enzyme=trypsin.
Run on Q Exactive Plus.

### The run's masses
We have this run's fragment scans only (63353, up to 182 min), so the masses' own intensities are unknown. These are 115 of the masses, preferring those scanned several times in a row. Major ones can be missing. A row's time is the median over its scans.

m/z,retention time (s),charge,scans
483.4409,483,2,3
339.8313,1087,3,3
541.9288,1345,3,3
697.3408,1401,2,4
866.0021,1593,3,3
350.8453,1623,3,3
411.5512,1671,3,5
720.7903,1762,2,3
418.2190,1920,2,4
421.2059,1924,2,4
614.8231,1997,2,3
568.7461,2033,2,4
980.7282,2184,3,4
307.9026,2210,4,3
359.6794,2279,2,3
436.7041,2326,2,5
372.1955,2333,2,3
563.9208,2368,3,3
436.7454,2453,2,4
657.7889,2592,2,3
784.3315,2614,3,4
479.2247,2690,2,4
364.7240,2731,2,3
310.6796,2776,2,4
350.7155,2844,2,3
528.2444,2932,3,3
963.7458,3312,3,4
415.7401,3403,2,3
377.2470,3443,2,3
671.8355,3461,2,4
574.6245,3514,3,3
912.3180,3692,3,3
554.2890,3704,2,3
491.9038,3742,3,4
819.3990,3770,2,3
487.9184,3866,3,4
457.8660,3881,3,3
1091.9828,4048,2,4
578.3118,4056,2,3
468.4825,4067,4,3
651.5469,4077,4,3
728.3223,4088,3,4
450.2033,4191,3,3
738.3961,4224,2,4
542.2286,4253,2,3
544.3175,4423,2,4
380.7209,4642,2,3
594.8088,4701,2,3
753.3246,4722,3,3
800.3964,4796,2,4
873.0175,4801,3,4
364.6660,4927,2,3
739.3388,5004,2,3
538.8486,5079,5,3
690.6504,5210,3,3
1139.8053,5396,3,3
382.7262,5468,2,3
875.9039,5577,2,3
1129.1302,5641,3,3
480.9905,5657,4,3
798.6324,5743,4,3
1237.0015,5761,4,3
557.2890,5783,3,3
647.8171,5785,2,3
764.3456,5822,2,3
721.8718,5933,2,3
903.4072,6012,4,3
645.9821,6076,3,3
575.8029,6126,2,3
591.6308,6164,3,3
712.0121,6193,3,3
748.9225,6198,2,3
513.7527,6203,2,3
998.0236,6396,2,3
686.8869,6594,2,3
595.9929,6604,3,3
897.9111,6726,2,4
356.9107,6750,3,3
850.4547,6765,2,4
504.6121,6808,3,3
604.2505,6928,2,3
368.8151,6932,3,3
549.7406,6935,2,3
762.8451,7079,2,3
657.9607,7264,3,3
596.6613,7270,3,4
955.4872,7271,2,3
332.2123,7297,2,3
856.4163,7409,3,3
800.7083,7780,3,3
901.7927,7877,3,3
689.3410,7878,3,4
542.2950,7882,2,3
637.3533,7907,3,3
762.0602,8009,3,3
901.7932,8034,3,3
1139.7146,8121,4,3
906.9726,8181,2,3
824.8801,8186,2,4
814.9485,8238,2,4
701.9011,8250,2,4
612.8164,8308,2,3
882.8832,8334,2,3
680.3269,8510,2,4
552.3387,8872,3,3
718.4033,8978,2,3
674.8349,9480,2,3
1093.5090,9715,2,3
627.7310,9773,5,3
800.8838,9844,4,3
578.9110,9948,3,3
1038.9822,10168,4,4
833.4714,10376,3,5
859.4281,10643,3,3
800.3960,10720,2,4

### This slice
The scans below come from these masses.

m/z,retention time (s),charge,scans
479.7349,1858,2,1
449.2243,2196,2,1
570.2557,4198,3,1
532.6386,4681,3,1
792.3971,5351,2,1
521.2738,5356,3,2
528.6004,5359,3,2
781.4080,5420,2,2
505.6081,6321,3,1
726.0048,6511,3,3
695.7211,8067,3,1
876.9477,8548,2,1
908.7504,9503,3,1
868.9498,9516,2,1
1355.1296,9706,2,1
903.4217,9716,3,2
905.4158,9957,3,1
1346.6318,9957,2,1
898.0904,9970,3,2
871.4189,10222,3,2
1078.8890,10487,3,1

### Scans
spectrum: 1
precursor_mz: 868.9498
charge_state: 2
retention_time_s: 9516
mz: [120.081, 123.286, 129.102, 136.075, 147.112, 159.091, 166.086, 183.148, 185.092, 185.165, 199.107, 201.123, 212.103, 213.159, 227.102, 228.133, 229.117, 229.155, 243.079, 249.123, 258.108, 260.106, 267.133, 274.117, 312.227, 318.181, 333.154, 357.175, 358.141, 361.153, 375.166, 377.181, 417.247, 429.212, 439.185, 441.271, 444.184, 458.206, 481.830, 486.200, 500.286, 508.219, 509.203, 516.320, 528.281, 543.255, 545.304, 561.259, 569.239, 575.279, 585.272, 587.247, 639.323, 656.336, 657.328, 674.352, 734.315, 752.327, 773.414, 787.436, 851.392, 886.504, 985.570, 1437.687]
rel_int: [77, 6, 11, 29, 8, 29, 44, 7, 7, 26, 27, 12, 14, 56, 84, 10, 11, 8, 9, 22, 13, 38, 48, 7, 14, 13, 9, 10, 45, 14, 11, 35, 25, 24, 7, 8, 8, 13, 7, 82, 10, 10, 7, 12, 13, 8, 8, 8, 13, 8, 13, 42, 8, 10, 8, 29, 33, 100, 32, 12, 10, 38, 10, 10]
Putative IDs:
* VLVEQGFIVPEMQTF (0.99)
Fragment matches: 752.327 [y6] | 227.102 [int(PE)] | 486.200 [int(PEMQ)] | 120.081 [imm. F] | 213.159 [b2] | 267.133 [y2] | 358.141 [int(PEM)] | 166.086 [y1] | 587.247 [int(PEMQT)] | 260.106 [int(MQ)] | 886.504 [b8] | 377.181 [y3-H2O] | 734.315 [y6-H2O] | 773.414 [b7] | 199.107 [int(PE-CO)] | 185.165 [a2] | 417.247 [int(GFIV)] | 249.123 [y2-H2O] | 361.153 [int(MQT)] | 312.227 [b3] | 258.108 [int(EQ)] | 318.181 [int(GFI)] | 201.123 [int(VE-CO)] | 229.117 [int(VE)] | 357.175 [int(VEQ)] | 985.570 [b9] | 851.392 [y7] | 508.219 [y4-H2O] | 333.154 [int(QGF)] | 441.271 [b4] | 509.203 [y4-NH3]

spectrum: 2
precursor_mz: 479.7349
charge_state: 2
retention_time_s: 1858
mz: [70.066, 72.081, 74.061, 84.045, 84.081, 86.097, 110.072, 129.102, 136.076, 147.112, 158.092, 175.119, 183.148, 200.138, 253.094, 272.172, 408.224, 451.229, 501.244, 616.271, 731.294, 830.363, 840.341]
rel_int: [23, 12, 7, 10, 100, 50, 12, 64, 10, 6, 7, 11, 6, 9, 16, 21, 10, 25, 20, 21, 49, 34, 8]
Putative IDs:
* KVDDYYR (0.99)
Fragment matches: 84.081 [imm. K-NH3] | 731.294 [y5] | 830.363 [y6] | 616.271 [y4] | 501.244 [y3] | 72.081 [imm. V] | 175.119 [y1] | 136.076 [imm. Y] | 158.092 [y1-NH3]

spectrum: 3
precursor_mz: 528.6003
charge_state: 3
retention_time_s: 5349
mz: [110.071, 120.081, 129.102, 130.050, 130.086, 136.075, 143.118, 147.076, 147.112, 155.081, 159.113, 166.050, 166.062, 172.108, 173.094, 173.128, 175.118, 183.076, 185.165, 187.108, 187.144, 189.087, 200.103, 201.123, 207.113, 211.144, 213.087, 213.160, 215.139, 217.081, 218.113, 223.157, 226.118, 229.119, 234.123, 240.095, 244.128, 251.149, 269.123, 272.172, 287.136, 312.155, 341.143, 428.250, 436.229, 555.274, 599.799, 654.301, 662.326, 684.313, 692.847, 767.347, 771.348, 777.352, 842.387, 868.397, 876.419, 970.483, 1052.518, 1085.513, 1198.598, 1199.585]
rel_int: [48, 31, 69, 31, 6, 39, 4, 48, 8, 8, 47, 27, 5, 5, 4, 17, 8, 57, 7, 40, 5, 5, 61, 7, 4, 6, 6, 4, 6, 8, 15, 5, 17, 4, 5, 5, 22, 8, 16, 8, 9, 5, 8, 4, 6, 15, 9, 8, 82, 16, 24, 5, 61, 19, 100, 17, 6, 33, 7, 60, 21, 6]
Putative IDs: no peptide assigned

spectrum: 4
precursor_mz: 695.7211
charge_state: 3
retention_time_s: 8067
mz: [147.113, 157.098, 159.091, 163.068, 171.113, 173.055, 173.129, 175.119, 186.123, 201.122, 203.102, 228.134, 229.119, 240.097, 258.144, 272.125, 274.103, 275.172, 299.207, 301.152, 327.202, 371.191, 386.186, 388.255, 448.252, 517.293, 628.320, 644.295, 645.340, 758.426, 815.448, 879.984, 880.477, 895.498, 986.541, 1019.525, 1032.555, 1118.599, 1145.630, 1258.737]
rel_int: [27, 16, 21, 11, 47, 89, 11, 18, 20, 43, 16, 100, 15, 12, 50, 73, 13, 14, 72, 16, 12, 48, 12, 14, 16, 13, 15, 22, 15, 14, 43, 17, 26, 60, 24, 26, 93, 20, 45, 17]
Putative IDs:
* LGGVEATQALIHHLQELQK (0.99)
Fragment matches: 228.134 [b3] | 1032.555 [y8] | 299.207 [a4] | 895.498 [y7] | 258.144 [y2-NH3] | 371.191 [int(LQE)] | 171.113 [b2] | 1145.630 [y9] | 201.122 [int(VE-CO)] | 815.448 [y14++] | 147.113 [y1] | 986.541 [y18++] | 1258.737 [y10] | 879.984 [y15++] | 448.252 [y7++] | 157.098 [int(GV)] | 301.152 [int(ATQ)] | 229.119 [int(VE)] | 628.320 [b7] | 275.172 [y2] | 758.426 [y6] | 388.255 [y3] | 517.293 [y4] | 327.202 [b4]

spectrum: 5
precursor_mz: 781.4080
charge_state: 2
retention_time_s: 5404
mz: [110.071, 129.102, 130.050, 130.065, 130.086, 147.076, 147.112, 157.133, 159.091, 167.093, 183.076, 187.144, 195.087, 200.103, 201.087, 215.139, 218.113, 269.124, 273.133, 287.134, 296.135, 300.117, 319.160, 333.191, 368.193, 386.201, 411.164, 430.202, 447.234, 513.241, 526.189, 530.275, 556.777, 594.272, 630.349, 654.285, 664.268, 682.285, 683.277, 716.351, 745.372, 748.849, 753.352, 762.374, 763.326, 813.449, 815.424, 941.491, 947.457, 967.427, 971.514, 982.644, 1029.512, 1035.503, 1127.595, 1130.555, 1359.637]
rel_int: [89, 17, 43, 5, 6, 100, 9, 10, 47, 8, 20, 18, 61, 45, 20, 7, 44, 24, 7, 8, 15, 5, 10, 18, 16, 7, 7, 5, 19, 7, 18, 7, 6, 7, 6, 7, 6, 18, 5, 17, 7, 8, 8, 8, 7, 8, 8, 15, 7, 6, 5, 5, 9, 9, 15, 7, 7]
Putative IDs:
* AQSVIDKASETLTAQ (0.99)
Fragment matches: 147.076 [y1] | 200.103 [b2] | 218.113 [y2] | 130.050 [y1-NH3] | 269.124 [b3-H2O] | 201.087 [y2-NH3] | 183.076 [b2-NH3] | 368.193 [b4-H2O] | 319.160 [y3] | 1029.512 [b10] | 287.134 [b3] | 813.449 [b8] | 386.201 [b4] | 1130.555 [b11] | 556.777 [b11-H2O++]

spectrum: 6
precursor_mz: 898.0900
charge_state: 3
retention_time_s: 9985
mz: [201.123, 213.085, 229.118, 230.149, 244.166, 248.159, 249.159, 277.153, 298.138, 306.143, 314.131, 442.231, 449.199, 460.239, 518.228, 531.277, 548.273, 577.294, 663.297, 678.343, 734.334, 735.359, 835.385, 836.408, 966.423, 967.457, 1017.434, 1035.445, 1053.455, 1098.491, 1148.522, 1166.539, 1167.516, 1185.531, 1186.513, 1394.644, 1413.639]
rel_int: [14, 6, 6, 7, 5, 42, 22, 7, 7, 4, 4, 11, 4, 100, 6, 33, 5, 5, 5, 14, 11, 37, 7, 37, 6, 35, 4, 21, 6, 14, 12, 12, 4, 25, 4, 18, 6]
Putative IDs:
* YLGDVDATMSILDISMMTGFAPDTK (0.99)
Fragment matches: 460.239 [y4] | 248.159 [y2] | 836.408 [y8] | 735.359 [y7] | 967.457 [y9] | 531.277 [y5] | 1185.531 [y11] | 249.159 [a2] | 1035.445 [b10-H2O] | 1394.644 [b13] | 1098.491 [y10] | 201.123 [int(SI)] | 678.343 [y6] | 1166.539 [b11] | 1148.522 [b11-H2O] | 734.334 [b7] | 442.231 [y4-H2O] | 277.153 [b2] | 835.385 [b8] | 230.149 [y2-H2O] | 229.118 [int(LD)] | 1053.455 [b10] | 1413.639 [y13] | 966.423 [b9] | 213.085 [int(PD)] | 548.273 [b5] | 663.297 [b6] | 314.131 [int(PDT)] | 306.143 [int(TGF)] | 449.199 [b4] | 1167.516 [y11-H2O]

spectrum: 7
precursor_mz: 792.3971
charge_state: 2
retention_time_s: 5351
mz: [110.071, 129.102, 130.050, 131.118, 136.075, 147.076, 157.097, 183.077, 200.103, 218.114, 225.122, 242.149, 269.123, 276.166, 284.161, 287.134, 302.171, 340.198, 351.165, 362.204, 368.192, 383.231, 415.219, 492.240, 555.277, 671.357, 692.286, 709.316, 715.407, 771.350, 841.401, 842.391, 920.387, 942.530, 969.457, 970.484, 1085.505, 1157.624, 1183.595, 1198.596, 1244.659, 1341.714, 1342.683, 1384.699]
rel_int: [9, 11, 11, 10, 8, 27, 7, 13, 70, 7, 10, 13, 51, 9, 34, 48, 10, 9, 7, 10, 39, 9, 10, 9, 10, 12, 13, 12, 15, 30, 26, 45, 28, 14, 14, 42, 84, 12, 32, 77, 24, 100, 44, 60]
Relative to scan 5, this peptide measures about 21.98 Da heavier. Shared peaks include that scan's b2, b3, y1 and y2.
Putative IDs:
* AQSVIDKASETLTAQ, carrying a sodium ion in place of a proton (+21.982 Da) at an undetermined site (0.90)
Fragment matches: 1085.505 [y10] | 1198.596 [y11] | 200.103 [b2] | 1384.699 [y13] | 269.123 [b3-H2O] | 287.134 [b3] | 842.391 [y8] | 970.484 [y9] | 368.192 [b4-H2O] | 771.350 [y7] | 147.076 [y1] | 183.077 [b2-NH3] | 130.050 [y1-NH3] | 415.219 [y4-NH3] | 218.114 [y2]

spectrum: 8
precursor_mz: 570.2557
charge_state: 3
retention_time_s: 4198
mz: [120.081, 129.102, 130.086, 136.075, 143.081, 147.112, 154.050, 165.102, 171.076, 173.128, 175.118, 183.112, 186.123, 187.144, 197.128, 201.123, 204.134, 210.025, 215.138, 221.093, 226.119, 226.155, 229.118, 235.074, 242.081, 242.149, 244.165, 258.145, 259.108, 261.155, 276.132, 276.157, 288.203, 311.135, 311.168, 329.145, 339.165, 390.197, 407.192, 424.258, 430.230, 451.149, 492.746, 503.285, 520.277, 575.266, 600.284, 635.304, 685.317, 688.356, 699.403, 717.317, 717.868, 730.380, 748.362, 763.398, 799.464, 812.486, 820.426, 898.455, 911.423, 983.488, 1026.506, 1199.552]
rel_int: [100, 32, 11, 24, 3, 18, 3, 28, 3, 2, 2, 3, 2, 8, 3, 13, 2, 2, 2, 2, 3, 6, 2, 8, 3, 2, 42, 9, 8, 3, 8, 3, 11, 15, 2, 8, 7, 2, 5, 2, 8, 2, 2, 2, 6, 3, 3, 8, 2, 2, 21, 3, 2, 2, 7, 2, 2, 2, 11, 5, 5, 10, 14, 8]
Putative IDs:
* FQSM[Oxidation]TDYGKDLMEK (0.99)
Fragment matches: 120.081 [imm. F] | 129.102 [y1-H2O] | 136.075 [imm. Y] | 147.112 [y1] | 201.123 [int(DL-CO)] | 820.426 [y7] | 130.086 [y1-NH3] | 983.488 [y8] | 258.145 [y2-H2O] | 635.304 [y5] | 1199.552 [y10] | 259.108 [b2-NH3] | 276.132 [b2] | 235.074 [int(SM[Oxidation])] | 520.277 [y4] | 407.192 [y3] | 276.157 [y2] | 717.317 [b12++] | 600.284 [y10++] | 229.118 [int(DL)] | 451.149 [int(SM[Oxidation]TD)] | 763.398 [y6] | 221.093 [int(YG)] | 186.123 [int(GK)]

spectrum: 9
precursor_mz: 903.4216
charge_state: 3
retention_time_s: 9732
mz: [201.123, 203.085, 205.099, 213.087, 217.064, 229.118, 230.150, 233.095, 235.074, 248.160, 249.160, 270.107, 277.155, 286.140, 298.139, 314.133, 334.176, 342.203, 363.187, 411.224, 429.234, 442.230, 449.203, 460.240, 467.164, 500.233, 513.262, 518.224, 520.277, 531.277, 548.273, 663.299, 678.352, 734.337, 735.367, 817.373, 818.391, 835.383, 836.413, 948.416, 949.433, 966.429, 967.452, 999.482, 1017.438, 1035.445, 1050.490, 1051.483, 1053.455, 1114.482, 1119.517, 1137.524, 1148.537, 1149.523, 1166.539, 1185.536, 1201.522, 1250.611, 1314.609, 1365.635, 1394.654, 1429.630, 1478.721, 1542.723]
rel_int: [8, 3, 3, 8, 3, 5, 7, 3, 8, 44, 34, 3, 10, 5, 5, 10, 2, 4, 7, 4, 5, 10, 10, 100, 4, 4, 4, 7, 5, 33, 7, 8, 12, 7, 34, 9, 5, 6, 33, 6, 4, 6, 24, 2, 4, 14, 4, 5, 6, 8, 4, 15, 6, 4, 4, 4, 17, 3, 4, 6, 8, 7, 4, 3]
Against scan 6, the neutral mass is about 15.99 Da heavier. The peaks in common include that scan's b13, y2, y4, y5, y6, y7, y8 and y9. Shifted by that mass: that scan's y10 to 1114.482, y11 to 1201.522, y13 to 1429.630.
Putative IDs:
* YLGDVDATMSILDISM[Oxidation]MTGFAPDTK (0.98)
Fragment matches: 460.240 [y4] | 248.160 [y2] | 735.367 [y7] | 249.160 [a2] | 531.277 [y5] | 836.413 [y8] | 967.452 [y9] | 1201.522 [y11] | 1137.524 [y11-CH4SO] | 1035.445 [b10-H2O] | 678.352 [y6] | 442.230 [y4-H2O] | 449.203 [b4] | 314.133 [int(PDT)] | 277.155 [b2] | 817.373 [b8-H2O] | 201.123 [int(SI)] | 1394.654 [b13] | 663.299 [b6] | 213.087 [int(PD)] | 235.074 [int(SM[Oxidation])] | 1114.482 [y10] | 734.337 [b7] | 548.273 [b5] | 363.187 [y3] | 1429.630 [y13] | 230.150 [y2-H2O] | 835.383 [b8] | 1148.537 [b11-H2O] | 1365.635 [y13-CH4SO] | 1053.455 [b10] | 948.416 [b9-H2O] | 966.429 [b9] | 229.118 [int(LD)] | 286.140 [int(LGD)] | 429.234 [int(SILD)] | 520.277 [a5] | 1166.539 [b11] | 1050.490 [y10-CH4SO] | 1478.721 [y14-CH4SO] | 342.203 [int(ILD)] | 1314.609 [y12] | 513.262 [y5-H2O] | 467.164 [int(SM[Oxidation]MT)] | 205.099 [int(GF)] | 1542.723 [y14] | 1250.611 [y12-CH4SO] | 217.064 [int(SM[Oxidation]-H2O)] | 233.095 [int(TM)] | 334.176 [b3]

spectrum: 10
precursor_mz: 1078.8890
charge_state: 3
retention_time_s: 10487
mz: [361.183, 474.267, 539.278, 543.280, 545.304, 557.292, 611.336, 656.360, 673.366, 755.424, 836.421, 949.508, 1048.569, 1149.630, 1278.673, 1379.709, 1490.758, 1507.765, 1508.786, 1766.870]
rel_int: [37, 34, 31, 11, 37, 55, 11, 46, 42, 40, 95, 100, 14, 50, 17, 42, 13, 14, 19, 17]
Putative IDs:
* VTDGALVVVDTIEGVC[Carbamidomethyl]VQTETVLYQALGER (0.99)
Fragment matches: 949.508 [y8] | 836.421 [y7] | 557.292 [b6] | 1149.630 [y10] | 656.360 [b7] | 1379.709 [y12] | 673.366 [y6] | 755.424 [b8] | 545.304 [y5] | 361.183 [y3] | 474.267 [y4] | 539.278 [b6-H2O] | 1508.786 [y28-H2O++] | 1766.870 [y15] | 1278.673 [y11] | 1507.765 [y13] | 1048.569 [y9] | 1490.758 [y13-NH3]

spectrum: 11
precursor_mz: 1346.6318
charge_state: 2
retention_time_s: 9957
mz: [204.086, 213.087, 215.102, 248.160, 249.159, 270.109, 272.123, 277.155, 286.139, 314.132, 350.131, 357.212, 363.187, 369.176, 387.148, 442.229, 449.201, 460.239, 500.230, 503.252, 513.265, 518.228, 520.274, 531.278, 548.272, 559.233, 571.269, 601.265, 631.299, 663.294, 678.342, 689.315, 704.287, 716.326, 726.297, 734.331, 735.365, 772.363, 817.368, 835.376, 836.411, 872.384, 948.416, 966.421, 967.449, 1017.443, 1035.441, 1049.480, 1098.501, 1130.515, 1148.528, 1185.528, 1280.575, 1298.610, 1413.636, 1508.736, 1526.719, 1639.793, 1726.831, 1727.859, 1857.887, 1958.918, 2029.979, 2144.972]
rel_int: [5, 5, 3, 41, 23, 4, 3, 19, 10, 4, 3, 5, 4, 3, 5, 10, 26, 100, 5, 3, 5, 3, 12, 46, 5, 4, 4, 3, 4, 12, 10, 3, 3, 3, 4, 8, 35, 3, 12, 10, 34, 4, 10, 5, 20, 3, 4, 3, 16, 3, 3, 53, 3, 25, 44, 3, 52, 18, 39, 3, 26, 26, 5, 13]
The same neutral mass as scan 6, in a different charge state and at about the same time. The peaks in common include scan 6's y5, y6, y7, y8, y9, y10, y11 and y13.
Putative IDs:
* YLGDVDATMSILDISMMTGFAPDTK (0.99)
Fragment matches: 460.239 [y4] | 1185.528 [y11] | 1526.719 [y14] | 531.278 [y5] | 1413.636 [y13] | 248.160 [y2] | 1726.831 [y16] | 735.365 [y7] | 836.411 [y8] | 1958.918 [y18] | 449.201 [b4] | 1857.887 [y17] | 1298.610 [y12] | 249.159 [a2] | 967.449 [y9] | 277.155 [b2] | 1639.793 [y15] | 1098.501 [y10] | 2144.972 [y20] | 663.294 [b6] | 520.274 [a5] | 817.368 [b8-H2O] | 678.342 [y6] | 286.139 [int(LGD)] | 948.416 [b9-H2O] | 835.376 [b8] | 442.229 [y4-H2O] | 734.331 [b7] | 966.421 [b9] | 387.148 [int(GDVD)] | 2029.979 [y19] | 548.272 [b5] | 513.265 [y5-H2O] | 213.087 [int(PD)] | 363.187 [y3] | 314.132 [int(PDT)] | 1035.441 [b10-H2O] | 1148.528 [b11-H2O] | 215.102 [int(DV)] | 272.123 [int(GDV)] | 716.326 [b7-H2O]

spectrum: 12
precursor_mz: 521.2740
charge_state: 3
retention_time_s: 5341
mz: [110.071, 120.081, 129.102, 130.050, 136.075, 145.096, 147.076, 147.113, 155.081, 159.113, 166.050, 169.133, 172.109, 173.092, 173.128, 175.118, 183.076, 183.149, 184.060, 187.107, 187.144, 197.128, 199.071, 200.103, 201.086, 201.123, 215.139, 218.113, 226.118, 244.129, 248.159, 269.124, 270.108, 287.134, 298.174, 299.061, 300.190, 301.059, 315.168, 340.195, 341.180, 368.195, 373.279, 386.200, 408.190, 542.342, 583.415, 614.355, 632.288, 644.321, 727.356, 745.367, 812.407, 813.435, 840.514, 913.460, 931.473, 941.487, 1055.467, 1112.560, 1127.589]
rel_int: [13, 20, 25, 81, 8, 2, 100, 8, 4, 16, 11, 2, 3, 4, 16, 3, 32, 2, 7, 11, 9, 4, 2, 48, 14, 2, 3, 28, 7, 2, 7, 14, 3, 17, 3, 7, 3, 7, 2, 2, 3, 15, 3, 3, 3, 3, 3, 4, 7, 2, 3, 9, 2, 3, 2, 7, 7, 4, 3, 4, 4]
Same neutral mass as scan 5, in a different charge state. Recurring here: scan 5's b2, b3, b4, y1 and y2.
Putative IDs:
* AQSVIDKASETLTAQ (0.90)
Fragment matches: 147.076 [y1] | 130.050 [y1-NH3] | 200.103 [b2] | 183.076 [b2-NH3] | 218.113 [y2] | 287.134 [b3] | 159.113 [int(SV-CO)] | 368.195 [b4-H2O] | 269.124 [b3-H2O] | 201.086 [y2-NH3] | 187.107 [int(SV)] | 187.144 [int(TL-CO)] | 931.473 [y9-NH3] | 155.081 [int(TA-H2O)] | 1112.560 [b11-H2O] | 173.092 [int(TA)] | 197.128 [int(TL-H2O)] | 270.108 [b3-NH3] | 215.139 [int(TL)] | 172.109 [a2] | 386.200 [b4] | 300.190 [int(SVI)] | 145.096 [int(TA-CO)] | 644.321 [y6-H2O] | 315.168 [int(QSV)] | 244.129 [int(DK)]

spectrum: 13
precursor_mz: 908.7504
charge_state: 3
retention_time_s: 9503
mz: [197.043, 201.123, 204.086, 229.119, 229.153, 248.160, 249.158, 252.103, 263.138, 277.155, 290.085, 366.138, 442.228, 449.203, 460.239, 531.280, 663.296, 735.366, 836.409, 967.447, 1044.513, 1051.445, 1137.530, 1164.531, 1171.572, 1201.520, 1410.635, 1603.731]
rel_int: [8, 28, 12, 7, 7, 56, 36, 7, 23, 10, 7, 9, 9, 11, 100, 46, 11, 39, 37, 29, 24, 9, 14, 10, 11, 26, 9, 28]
Relative to scan 9, the neutral mass is about 15.99 Da heavier. The peaks in common include scan 9's b6, y2, y4, y5, y7, y8, y9 and y11. Shifted by that mass: scan 9's b13 to 1410.635.
Putative IDs:
* YLGDVDATM[Oxidation]SILDISM[Oxidation]MTGFAPDTK (0.85)
* none of these (0.15)
Fragment matches: 460.239 [y4] | 248.160 [y2] | 531.280 [y5] | 735.366 [y7] | 836.409 [y8] | 249.158 [a2] | 967.447 [y9] | 201.123 [int(SI)] | 1201.520 [y11] | 449.203 [b4] | 663.296 [b6] | 277.155 [b2] | 1164.531 [b11-H2O] | 1051.445 [b10-H2O] | 1410.635 [b13] | 442.228 [y4-H2O] | 229.119 [int(LD)]

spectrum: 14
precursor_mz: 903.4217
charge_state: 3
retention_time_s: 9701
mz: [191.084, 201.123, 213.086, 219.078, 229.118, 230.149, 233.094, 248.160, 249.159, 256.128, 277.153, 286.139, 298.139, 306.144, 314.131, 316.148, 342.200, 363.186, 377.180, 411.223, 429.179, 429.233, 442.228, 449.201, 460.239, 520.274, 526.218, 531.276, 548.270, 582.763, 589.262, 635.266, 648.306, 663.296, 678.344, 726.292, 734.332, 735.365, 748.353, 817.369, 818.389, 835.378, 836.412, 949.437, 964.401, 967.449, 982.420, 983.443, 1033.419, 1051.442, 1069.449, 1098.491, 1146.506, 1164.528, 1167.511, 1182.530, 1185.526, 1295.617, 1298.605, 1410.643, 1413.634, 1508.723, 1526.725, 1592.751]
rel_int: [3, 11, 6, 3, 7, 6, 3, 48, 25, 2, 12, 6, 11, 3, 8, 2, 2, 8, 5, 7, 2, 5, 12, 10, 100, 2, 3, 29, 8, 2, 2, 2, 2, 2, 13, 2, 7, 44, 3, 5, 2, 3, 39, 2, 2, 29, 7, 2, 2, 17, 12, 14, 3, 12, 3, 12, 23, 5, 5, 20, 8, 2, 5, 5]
The same precursor as scan 9. A modification may sit on another residue here, which would move the fragments between the two sites. Shared peaks include scan 9's y2, y3, y4, y5, y6, y7, y8 and y9.
Putative IDs:
* YLGDVDATM[Oxidation]SILDISMMTGFAPDTK (0.99)
Fragment matches: 460.239 [y4] | 248.160 [y2] | 735.365 [y7] | 836.412 [y8] | 967.449 [y9] | 531.276 [y5] | 249.159 [a2] | 1185.526 [y11] | 1410.643 [b13] | 1051.442 [b10-H2O] | 1098.491 [y10] | 678.344 [y6] | 1182.530 [b11] | 442.228 [y4-H2O] | 1164.528 [b11-H2O] | 1069.449 [b10] | 277.153 [b2] | 201.123 [int(SI)] | 298.139 [int(DIS-H2O)] | 449.201 [b4] | 363.186 [y3] | 314.131 [int(PDT)] | 1413.634 [y13] | 548.270 [b5] | 229.118 [int(LD)] | 734.332 [b7] | 982.420 [b9] | 213.086 [int(PD)] | 230.149 [y2-H2O] | 286.139 [int(LGD)] | 1295.617 [b12] | 429.233 [int(SILD)] | 1592.751 [b15-H2O] | 817.369 [b8-H2O] | 1526.725 [y14] | 377.180 [int(TGFA)] | 1298.605 [y12] | 233.094 [int(MT)] | 835.378 [b8] | 191.084 [int(SM-CO)] | 306.144 [int(TGF)] | 1167.511 [y11-H2O] | 219.078 [int(SM)] | 520.274 [a5] | 663.296 [b6] | 316.148 [int(DIS)] | 949.437 [y9-H2O] | 342.200 [int(ILD)] | 964.401 [b9-H2O]

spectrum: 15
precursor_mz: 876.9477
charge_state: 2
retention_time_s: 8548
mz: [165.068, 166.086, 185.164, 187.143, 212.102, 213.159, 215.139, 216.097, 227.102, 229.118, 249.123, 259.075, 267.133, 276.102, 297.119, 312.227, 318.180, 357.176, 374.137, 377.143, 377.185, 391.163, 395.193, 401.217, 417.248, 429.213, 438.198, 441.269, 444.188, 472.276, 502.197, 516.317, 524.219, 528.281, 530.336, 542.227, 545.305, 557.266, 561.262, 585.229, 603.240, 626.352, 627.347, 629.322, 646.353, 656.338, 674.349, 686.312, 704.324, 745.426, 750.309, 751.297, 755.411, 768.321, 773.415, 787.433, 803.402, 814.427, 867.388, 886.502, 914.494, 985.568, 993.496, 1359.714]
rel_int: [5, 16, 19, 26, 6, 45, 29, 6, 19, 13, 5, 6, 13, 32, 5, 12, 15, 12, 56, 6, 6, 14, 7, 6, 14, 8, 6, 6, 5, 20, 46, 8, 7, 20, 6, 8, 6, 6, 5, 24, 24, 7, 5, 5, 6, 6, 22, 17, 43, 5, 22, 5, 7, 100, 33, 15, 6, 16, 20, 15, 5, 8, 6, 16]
Compared with scan 1, this peptide measures about 16.00 Da heavier. Shared peaks include scan 1's b2, b3, b4, b7, b8, b9, y1 and y2. Moved by the same mass: that scan's y6 to 768.321, y7 to 867.388.
Putative IDs:
* VLVEQGFIVPEM[Oxidation]QTF (0.99)
Fragment matches: 768.321 [y6] | 374.137 [int(PEM[Oxidation])] | 502.197 [int(PEM[Oxidation]Q)] | 213.159 [b2] | 704.324 [y6-CH4SO] | 773.415 [b7] | 603.240 [int(PEM[Oxidation]QT)] | 750.309 [y6-H2O] | 867.388 [y7] | 185.164 [a2] | 166.086 [y1] | 318.180 [int(GFI)] | 886.502 [b8] | 417.248 [int(GFIV)] | 267.133 [y2] | 312.227 [b3] | 357.176 [int(VEQ)] | 542.227 [y4] | 985.568 [b9] | 626.352 [b6] | 395.193 [y3] | 755.411 [b7-H2O] | 524.219 [y4-H2O] | 441.269 [b4] | 377.185 [y3-H2O] | 751.297 [y6-NH3] | 249.123 [y2-H2O] | 745.426 [a7]

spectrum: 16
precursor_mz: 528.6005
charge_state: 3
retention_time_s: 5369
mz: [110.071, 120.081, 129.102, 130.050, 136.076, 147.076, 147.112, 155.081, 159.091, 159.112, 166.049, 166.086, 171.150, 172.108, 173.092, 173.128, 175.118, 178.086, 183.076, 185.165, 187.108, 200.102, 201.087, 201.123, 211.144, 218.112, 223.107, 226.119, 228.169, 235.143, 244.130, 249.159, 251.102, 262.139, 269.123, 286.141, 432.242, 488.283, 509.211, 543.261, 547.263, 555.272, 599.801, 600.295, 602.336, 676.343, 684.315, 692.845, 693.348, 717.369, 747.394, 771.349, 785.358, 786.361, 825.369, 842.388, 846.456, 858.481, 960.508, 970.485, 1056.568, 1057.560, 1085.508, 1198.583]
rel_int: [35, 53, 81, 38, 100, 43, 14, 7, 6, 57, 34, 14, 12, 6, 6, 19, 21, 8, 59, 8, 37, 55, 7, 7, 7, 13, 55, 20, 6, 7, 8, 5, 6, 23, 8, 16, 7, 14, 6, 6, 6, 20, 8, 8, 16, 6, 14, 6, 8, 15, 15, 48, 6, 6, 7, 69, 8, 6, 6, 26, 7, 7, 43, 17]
The same neutral mass as scan 7, at another charge and at about the same time. Recurring here: that scan's b2, y1, y2, y7, y8, y9, y10 and y11.
Putative IDs:
* AQSVIDKASETLTAQ + a sodium ion in place of a proton (+21.982 Da) (site open) (0.90)
Fragment matches: 842.388 [y8] | 183.076 [b2-NH3] | 200.102 [b2] | 771.349 [y7] | 147.076 [y1] | 1085.508 [y10] | 130.050 [y1-NH3] | 970.485 [y9] | 1198.583 [y11] | 684.315 [y6] | 218.112 [y2] | 269.123 [b3-H2O] | 693.348 [y13++ M+1] | 599.801 [y11++] | 432.242 [y4] | 825.369 [y8-NH3] | 201.087 [y2-NH3] | 172.108 [a2] | 543.261 [y10++] | 692.845 [y13++]

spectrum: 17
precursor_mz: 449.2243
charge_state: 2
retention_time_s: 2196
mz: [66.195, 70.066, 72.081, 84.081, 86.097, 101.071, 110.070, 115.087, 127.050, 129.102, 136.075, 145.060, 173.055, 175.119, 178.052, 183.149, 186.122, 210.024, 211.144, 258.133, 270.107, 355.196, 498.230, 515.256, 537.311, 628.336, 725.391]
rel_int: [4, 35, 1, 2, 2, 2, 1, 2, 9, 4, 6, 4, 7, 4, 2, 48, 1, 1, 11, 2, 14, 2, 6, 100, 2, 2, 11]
Putative IDs:
* GDPIPNER (0.99)
Fragment matches: 515.256 [y4] | 183.149 [int(PI-CO)] | 70.066 [imm. P] | 270.107 [b3] | 211.144 [int(PI)] | 725.391 [y6] | 173.055 [b2] | 498.230 [y4-NH3] | 175.119 [y1] | 145.060 [a2] | 628.336 [y5] | 86.097 [imm. L/I] | 258.133 [y4++]

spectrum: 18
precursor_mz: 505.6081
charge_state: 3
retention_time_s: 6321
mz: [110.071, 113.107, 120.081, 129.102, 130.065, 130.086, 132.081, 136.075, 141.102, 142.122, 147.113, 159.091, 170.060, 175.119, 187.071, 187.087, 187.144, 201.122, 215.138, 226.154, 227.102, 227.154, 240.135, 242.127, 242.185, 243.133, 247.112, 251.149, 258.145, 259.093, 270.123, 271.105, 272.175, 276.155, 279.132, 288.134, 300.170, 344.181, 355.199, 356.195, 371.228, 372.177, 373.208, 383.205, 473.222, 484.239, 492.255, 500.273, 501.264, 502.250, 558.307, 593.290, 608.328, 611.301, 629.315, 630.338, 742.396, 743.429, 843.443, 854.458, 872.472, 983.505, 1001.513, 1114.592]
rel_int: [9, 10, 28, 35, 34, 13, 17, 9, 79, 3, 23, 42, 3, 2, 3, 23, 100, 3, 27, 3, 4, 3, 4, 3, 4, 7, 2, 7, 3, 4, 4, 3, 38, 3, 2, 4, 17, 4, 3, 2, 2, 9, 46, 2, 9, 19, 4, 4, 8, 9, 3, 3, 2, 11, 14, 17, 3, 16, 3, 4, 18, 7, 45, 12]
Putative IDs:
* LWTIEELKEPEK (0.99)
Fragment matches: 187.144 [int(TI-CO)] | 373.208 [y3] | 1001.513 [y8] | 159.091 [imm. W] | 272.175 [a2] | 129.102 [y1-H2O] | 215.138 [int(TI)] | 147.113 [y1] | 484.239 [y4-H2O] | 872.472 [y7] | 300.170 [b2] | 743.429 [y6] | 130.086 [y1-NH3] | 1114.592 [y9] | 502.250 [y4] | 473.222 [int(TIEE)] | 372.177 [int(IEE)] | 501.264 [y8++] | 983.505 [y8-H2O] | 243.133 [int(IE)] | 270.123 [int(WT-H2O)] | 227.102 [int(EP)] | 492.255 [y8-H2O++] | 242.185 [int(LK)] | 500.273 [int(EELK)] | 344.181 [int(TIE)] | 854.458 [y7-H2O] | 288.134 [int(WT)] | 259.093 [int(EE)] | 355.199 [y3-H2O] | 258.145 [y2-H2O] | 276.155 [y2] | 383.205 [b3-H2O] | 608.328 [y10++] | 371.228 [int(ELK)]

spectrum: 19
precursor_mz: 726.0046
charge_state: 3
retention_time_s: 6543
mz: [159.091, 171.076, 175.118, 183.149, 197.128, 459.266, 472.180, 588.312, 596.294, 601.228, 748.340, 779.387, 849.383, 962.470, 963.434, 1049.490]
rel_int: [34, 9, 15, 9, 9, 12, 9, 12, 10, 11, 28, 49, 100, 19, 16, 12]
Putative IDs:
* EDSWTPPISNSLTC[Carbamidomethyl]EQGVR (0.90)
Fragment matches: 849.383 [y7] | 779.387 [y14++] | 159.091 [imm. W] | 748.340 [y6] | 962.470 [y8] | 175.118 [y1] | 1049.490 [y9] | 459.266 [y4] | 588.312 [y5] | 601.228 [b5-H2O]

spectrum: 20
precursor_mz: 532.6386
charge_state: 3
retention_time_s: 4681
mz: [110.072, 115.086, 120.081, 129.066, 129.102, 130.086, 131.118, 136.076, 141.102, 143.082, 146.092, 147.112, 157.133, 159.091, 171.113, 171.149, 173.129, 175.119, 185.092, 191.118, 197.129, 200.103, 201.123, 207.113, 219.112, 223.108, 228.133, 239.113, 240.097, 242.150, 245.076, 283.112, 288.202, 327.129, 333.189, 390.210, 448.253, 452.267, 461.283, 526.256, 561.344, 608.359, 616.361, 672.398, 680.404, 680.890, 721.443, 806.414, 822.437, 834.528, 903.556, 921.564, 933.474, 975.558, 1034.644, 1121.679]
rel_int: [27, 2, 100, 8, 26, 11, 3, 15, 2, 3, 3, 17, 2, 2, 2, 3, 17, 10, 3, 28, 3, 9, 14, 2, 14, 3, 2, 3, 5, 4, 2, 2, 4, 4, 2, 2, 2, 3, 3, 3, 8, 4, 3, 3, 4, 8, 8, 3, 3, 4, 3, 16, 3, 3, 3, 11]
Putative IDs:
* FAQQSLSLLRPAHK (0.99)
Fragment matches: 120.081 [imm. F] | 191.118 [a2] | 110.072 [imm. H] | 129.102 [y1-H2O] | 173.129 [int(SL-CO)] | 147.112 [y1] | 921.564 [y8] | 219.112 [b2] | 201.123 [int(SL)] | 130.086 [y1-NH3] | 1121.679 [y10] | 200.103 [int(AQ)] | 680.890 [y12-NH3++] | 721.443 [y6] | 561.344 [y10++] | 834.528 [y7] | 608.359 [y5] | 1034.644 [y9] | 616.361 [y11-H2O++] | 461.283 [y8++] | 452.267 [y4] | 903.556 [y8-H2O]

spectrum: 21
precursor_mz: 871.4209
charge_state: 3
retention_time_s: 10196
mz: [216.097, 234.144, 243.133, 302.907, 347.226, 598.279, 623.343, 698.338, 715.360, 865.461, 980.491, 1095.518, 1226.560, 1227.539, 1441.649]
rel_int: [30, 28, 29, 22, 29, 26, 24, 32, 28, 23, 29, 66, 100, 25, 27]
Putative IDs:
* SANTELVLETLSQMDDLEEFLSK (0.90)
Fragment matches: 1226.560 [y10] | 1095.518 [y9] | 698.338 [b7-NH3] | 216.097 [int(NT)] | 347.226 [y3] | 243.133 [int(EL)] | 980.491 [y8] | 234.144 [y2] | 715.360 [b7] | 1441.649 [y12] | 598.279 [b6-H2O] | 623.343 [y5] | 865.461 [y7]

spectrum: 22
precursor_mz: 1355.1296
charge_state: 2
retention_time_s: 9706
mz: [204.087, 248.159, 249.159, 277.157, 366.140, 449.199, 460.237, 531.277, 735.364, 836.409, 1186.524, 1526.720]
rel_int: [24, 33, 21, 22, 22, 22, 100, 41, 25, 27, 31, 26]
Putative IDs:
* YLGDVDATM[Oxidation]SILDISMMTGFAPDTK selected as M+1 (0.80)
* YLGDVDATMSILDISM[Oxidation]MTGFAPDTK selected as M+1 (0.05)
* none of these (0.15)
The doubt is over which residue is modified.
Fragment matches, taking the likeliest candidate: 460.237 [y4] | 531.277 [y5] | 248.159 [y2] | 836.409 [y8] | 1526.720 [y14] | 735.364 [y7] | 277.157 [b2] | 449.199 [b4] | 249.159 [a2]

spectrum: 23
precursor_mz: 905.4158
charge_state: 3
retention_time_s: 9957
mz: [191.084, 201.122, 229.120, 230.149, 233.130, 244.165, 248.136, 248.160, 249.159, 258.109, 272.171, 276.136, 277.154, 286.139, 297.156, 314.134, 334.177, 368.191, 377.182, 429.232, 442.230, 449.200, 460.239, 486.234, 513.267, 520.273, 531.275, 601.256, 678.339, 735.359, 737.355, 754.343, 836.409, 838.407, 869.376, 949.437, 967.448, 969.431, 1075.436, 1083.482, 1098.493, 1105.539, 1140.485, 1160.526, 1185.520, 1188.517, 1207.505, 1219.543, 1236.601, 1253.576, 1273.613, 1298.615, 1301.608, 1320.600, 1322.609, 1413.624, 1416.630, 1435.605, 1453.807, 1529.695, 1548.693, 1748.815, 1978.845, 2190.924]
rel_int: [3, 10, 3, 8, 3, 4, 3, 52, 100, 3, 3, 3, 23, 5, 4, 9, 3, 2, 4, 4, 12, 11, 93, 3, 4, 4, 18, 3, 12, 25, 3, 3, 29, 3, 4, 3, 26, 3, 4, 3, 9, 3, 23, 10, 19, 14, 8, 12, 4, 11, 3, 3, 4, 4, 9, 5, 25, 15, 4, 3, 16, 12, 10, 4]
Against scan 11, this peptide measures about 21.98 Da heavier. The peaks in common include scan 11's y6, y7, y8, y9, y10, y11, y12 and y13.
Putative IDs:
* YLGDVDATMSILDISMMTGFAPDTK plus a sodium ion in place of a proton (+21.982 Da), site not determined (0.90)
Fragment matches: 249.159 [a2] | 460.239 [y4] | 248.160 [y2] | 836.409 [y8] | 967.448 [y9] | 735.359 [y7] | 1416.630 [b13] | 277.154 [b2] | 1185.520 [y11] | 531.275 [y5] | 1188.517 [b11] | 1219.543 [y23++] | 442.230 [y4-H2O] | 678.339 [y6] | 449.200 [b4] | 201.122 [int(SI)] | 1160.526 [a11] | 1098.493 [y10] | 314.134 [int(PDT)] | 230.149 [y2-H2O] | 1413.624 [y13] | 286.139 [int(LGD)] | 513.267 [y5-H2O] | 1301.608 [b12] | 429.232 [int(SILD)] | 377.182 [int(TGFA)] | 1075.436 [b10] | 1529.695 [b14] | 334.177 [b3] | 1298.615 [y12] | 949.437 [y9-H2O] | 1273.613 [a12] | 229.120 [int(LD)] | 368.191 [y7++]

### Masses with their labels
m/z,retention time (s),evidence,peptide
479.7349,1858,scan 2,KVDDYYR
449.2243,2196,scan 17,GDPIPNER
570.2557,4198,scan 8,FQSM[Oxidation]TDYGKDLMEK
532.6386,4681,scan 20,FAQQSLSLLRPAHK
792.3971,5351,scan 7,AQSVIDKASETLTAQ with a sodium ion in place of a proton (+21.982 Da) (unlocalised)
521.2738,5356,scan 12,AQSVIDKASETLTAQ
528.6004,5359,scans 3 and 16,"AQSVIDKASETLTAQ and a sodium ion in place of a proton (+21.982 Da), position not fixed by the fragments"
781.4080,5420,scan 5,AQSVIDKASETLTAQ
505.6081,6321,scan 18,LWTIEELKEPEK
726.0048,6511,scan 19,EDSWTPPISNSLTC[Carbamidomethyl]EQGVR
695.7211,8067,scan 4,LGGVEATQALIHHLQELQK
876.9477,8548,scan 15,VLVEQGFIVPEM[Oxidation]QTF
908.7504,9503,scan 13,YLGDVDATM[Oxidation]SILDISM[Oxidation]MTGFAPDTK
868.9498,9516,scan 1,VLVEQGFIVPEMQTF
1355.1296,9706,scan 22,YLGDVDATM[Oxidation]SILDISMMTGFAPDTK selected as M+1 (site uncertain)
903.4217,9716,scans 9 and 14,YLGDVDATM[Oxidation]SILDISMMTGFAPDTK
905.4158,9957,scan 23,YLGDVDATMSILDISMMTGFAPDTK with a sodium ion in place of a proton (+21.982 Da); the site is not settled
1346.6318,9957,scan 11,YLGDVDATMSILDISMMTGFAPDTK
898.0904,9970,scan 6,YLGDVDATMSILDISMMTGFAPDTK
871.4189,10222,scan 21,SANTELVLETLSQMDDLEEFLSK
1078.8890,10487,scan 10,VTDGALVVVDTIEGVC[Carbamidomethyl]VQTETVLYQALGER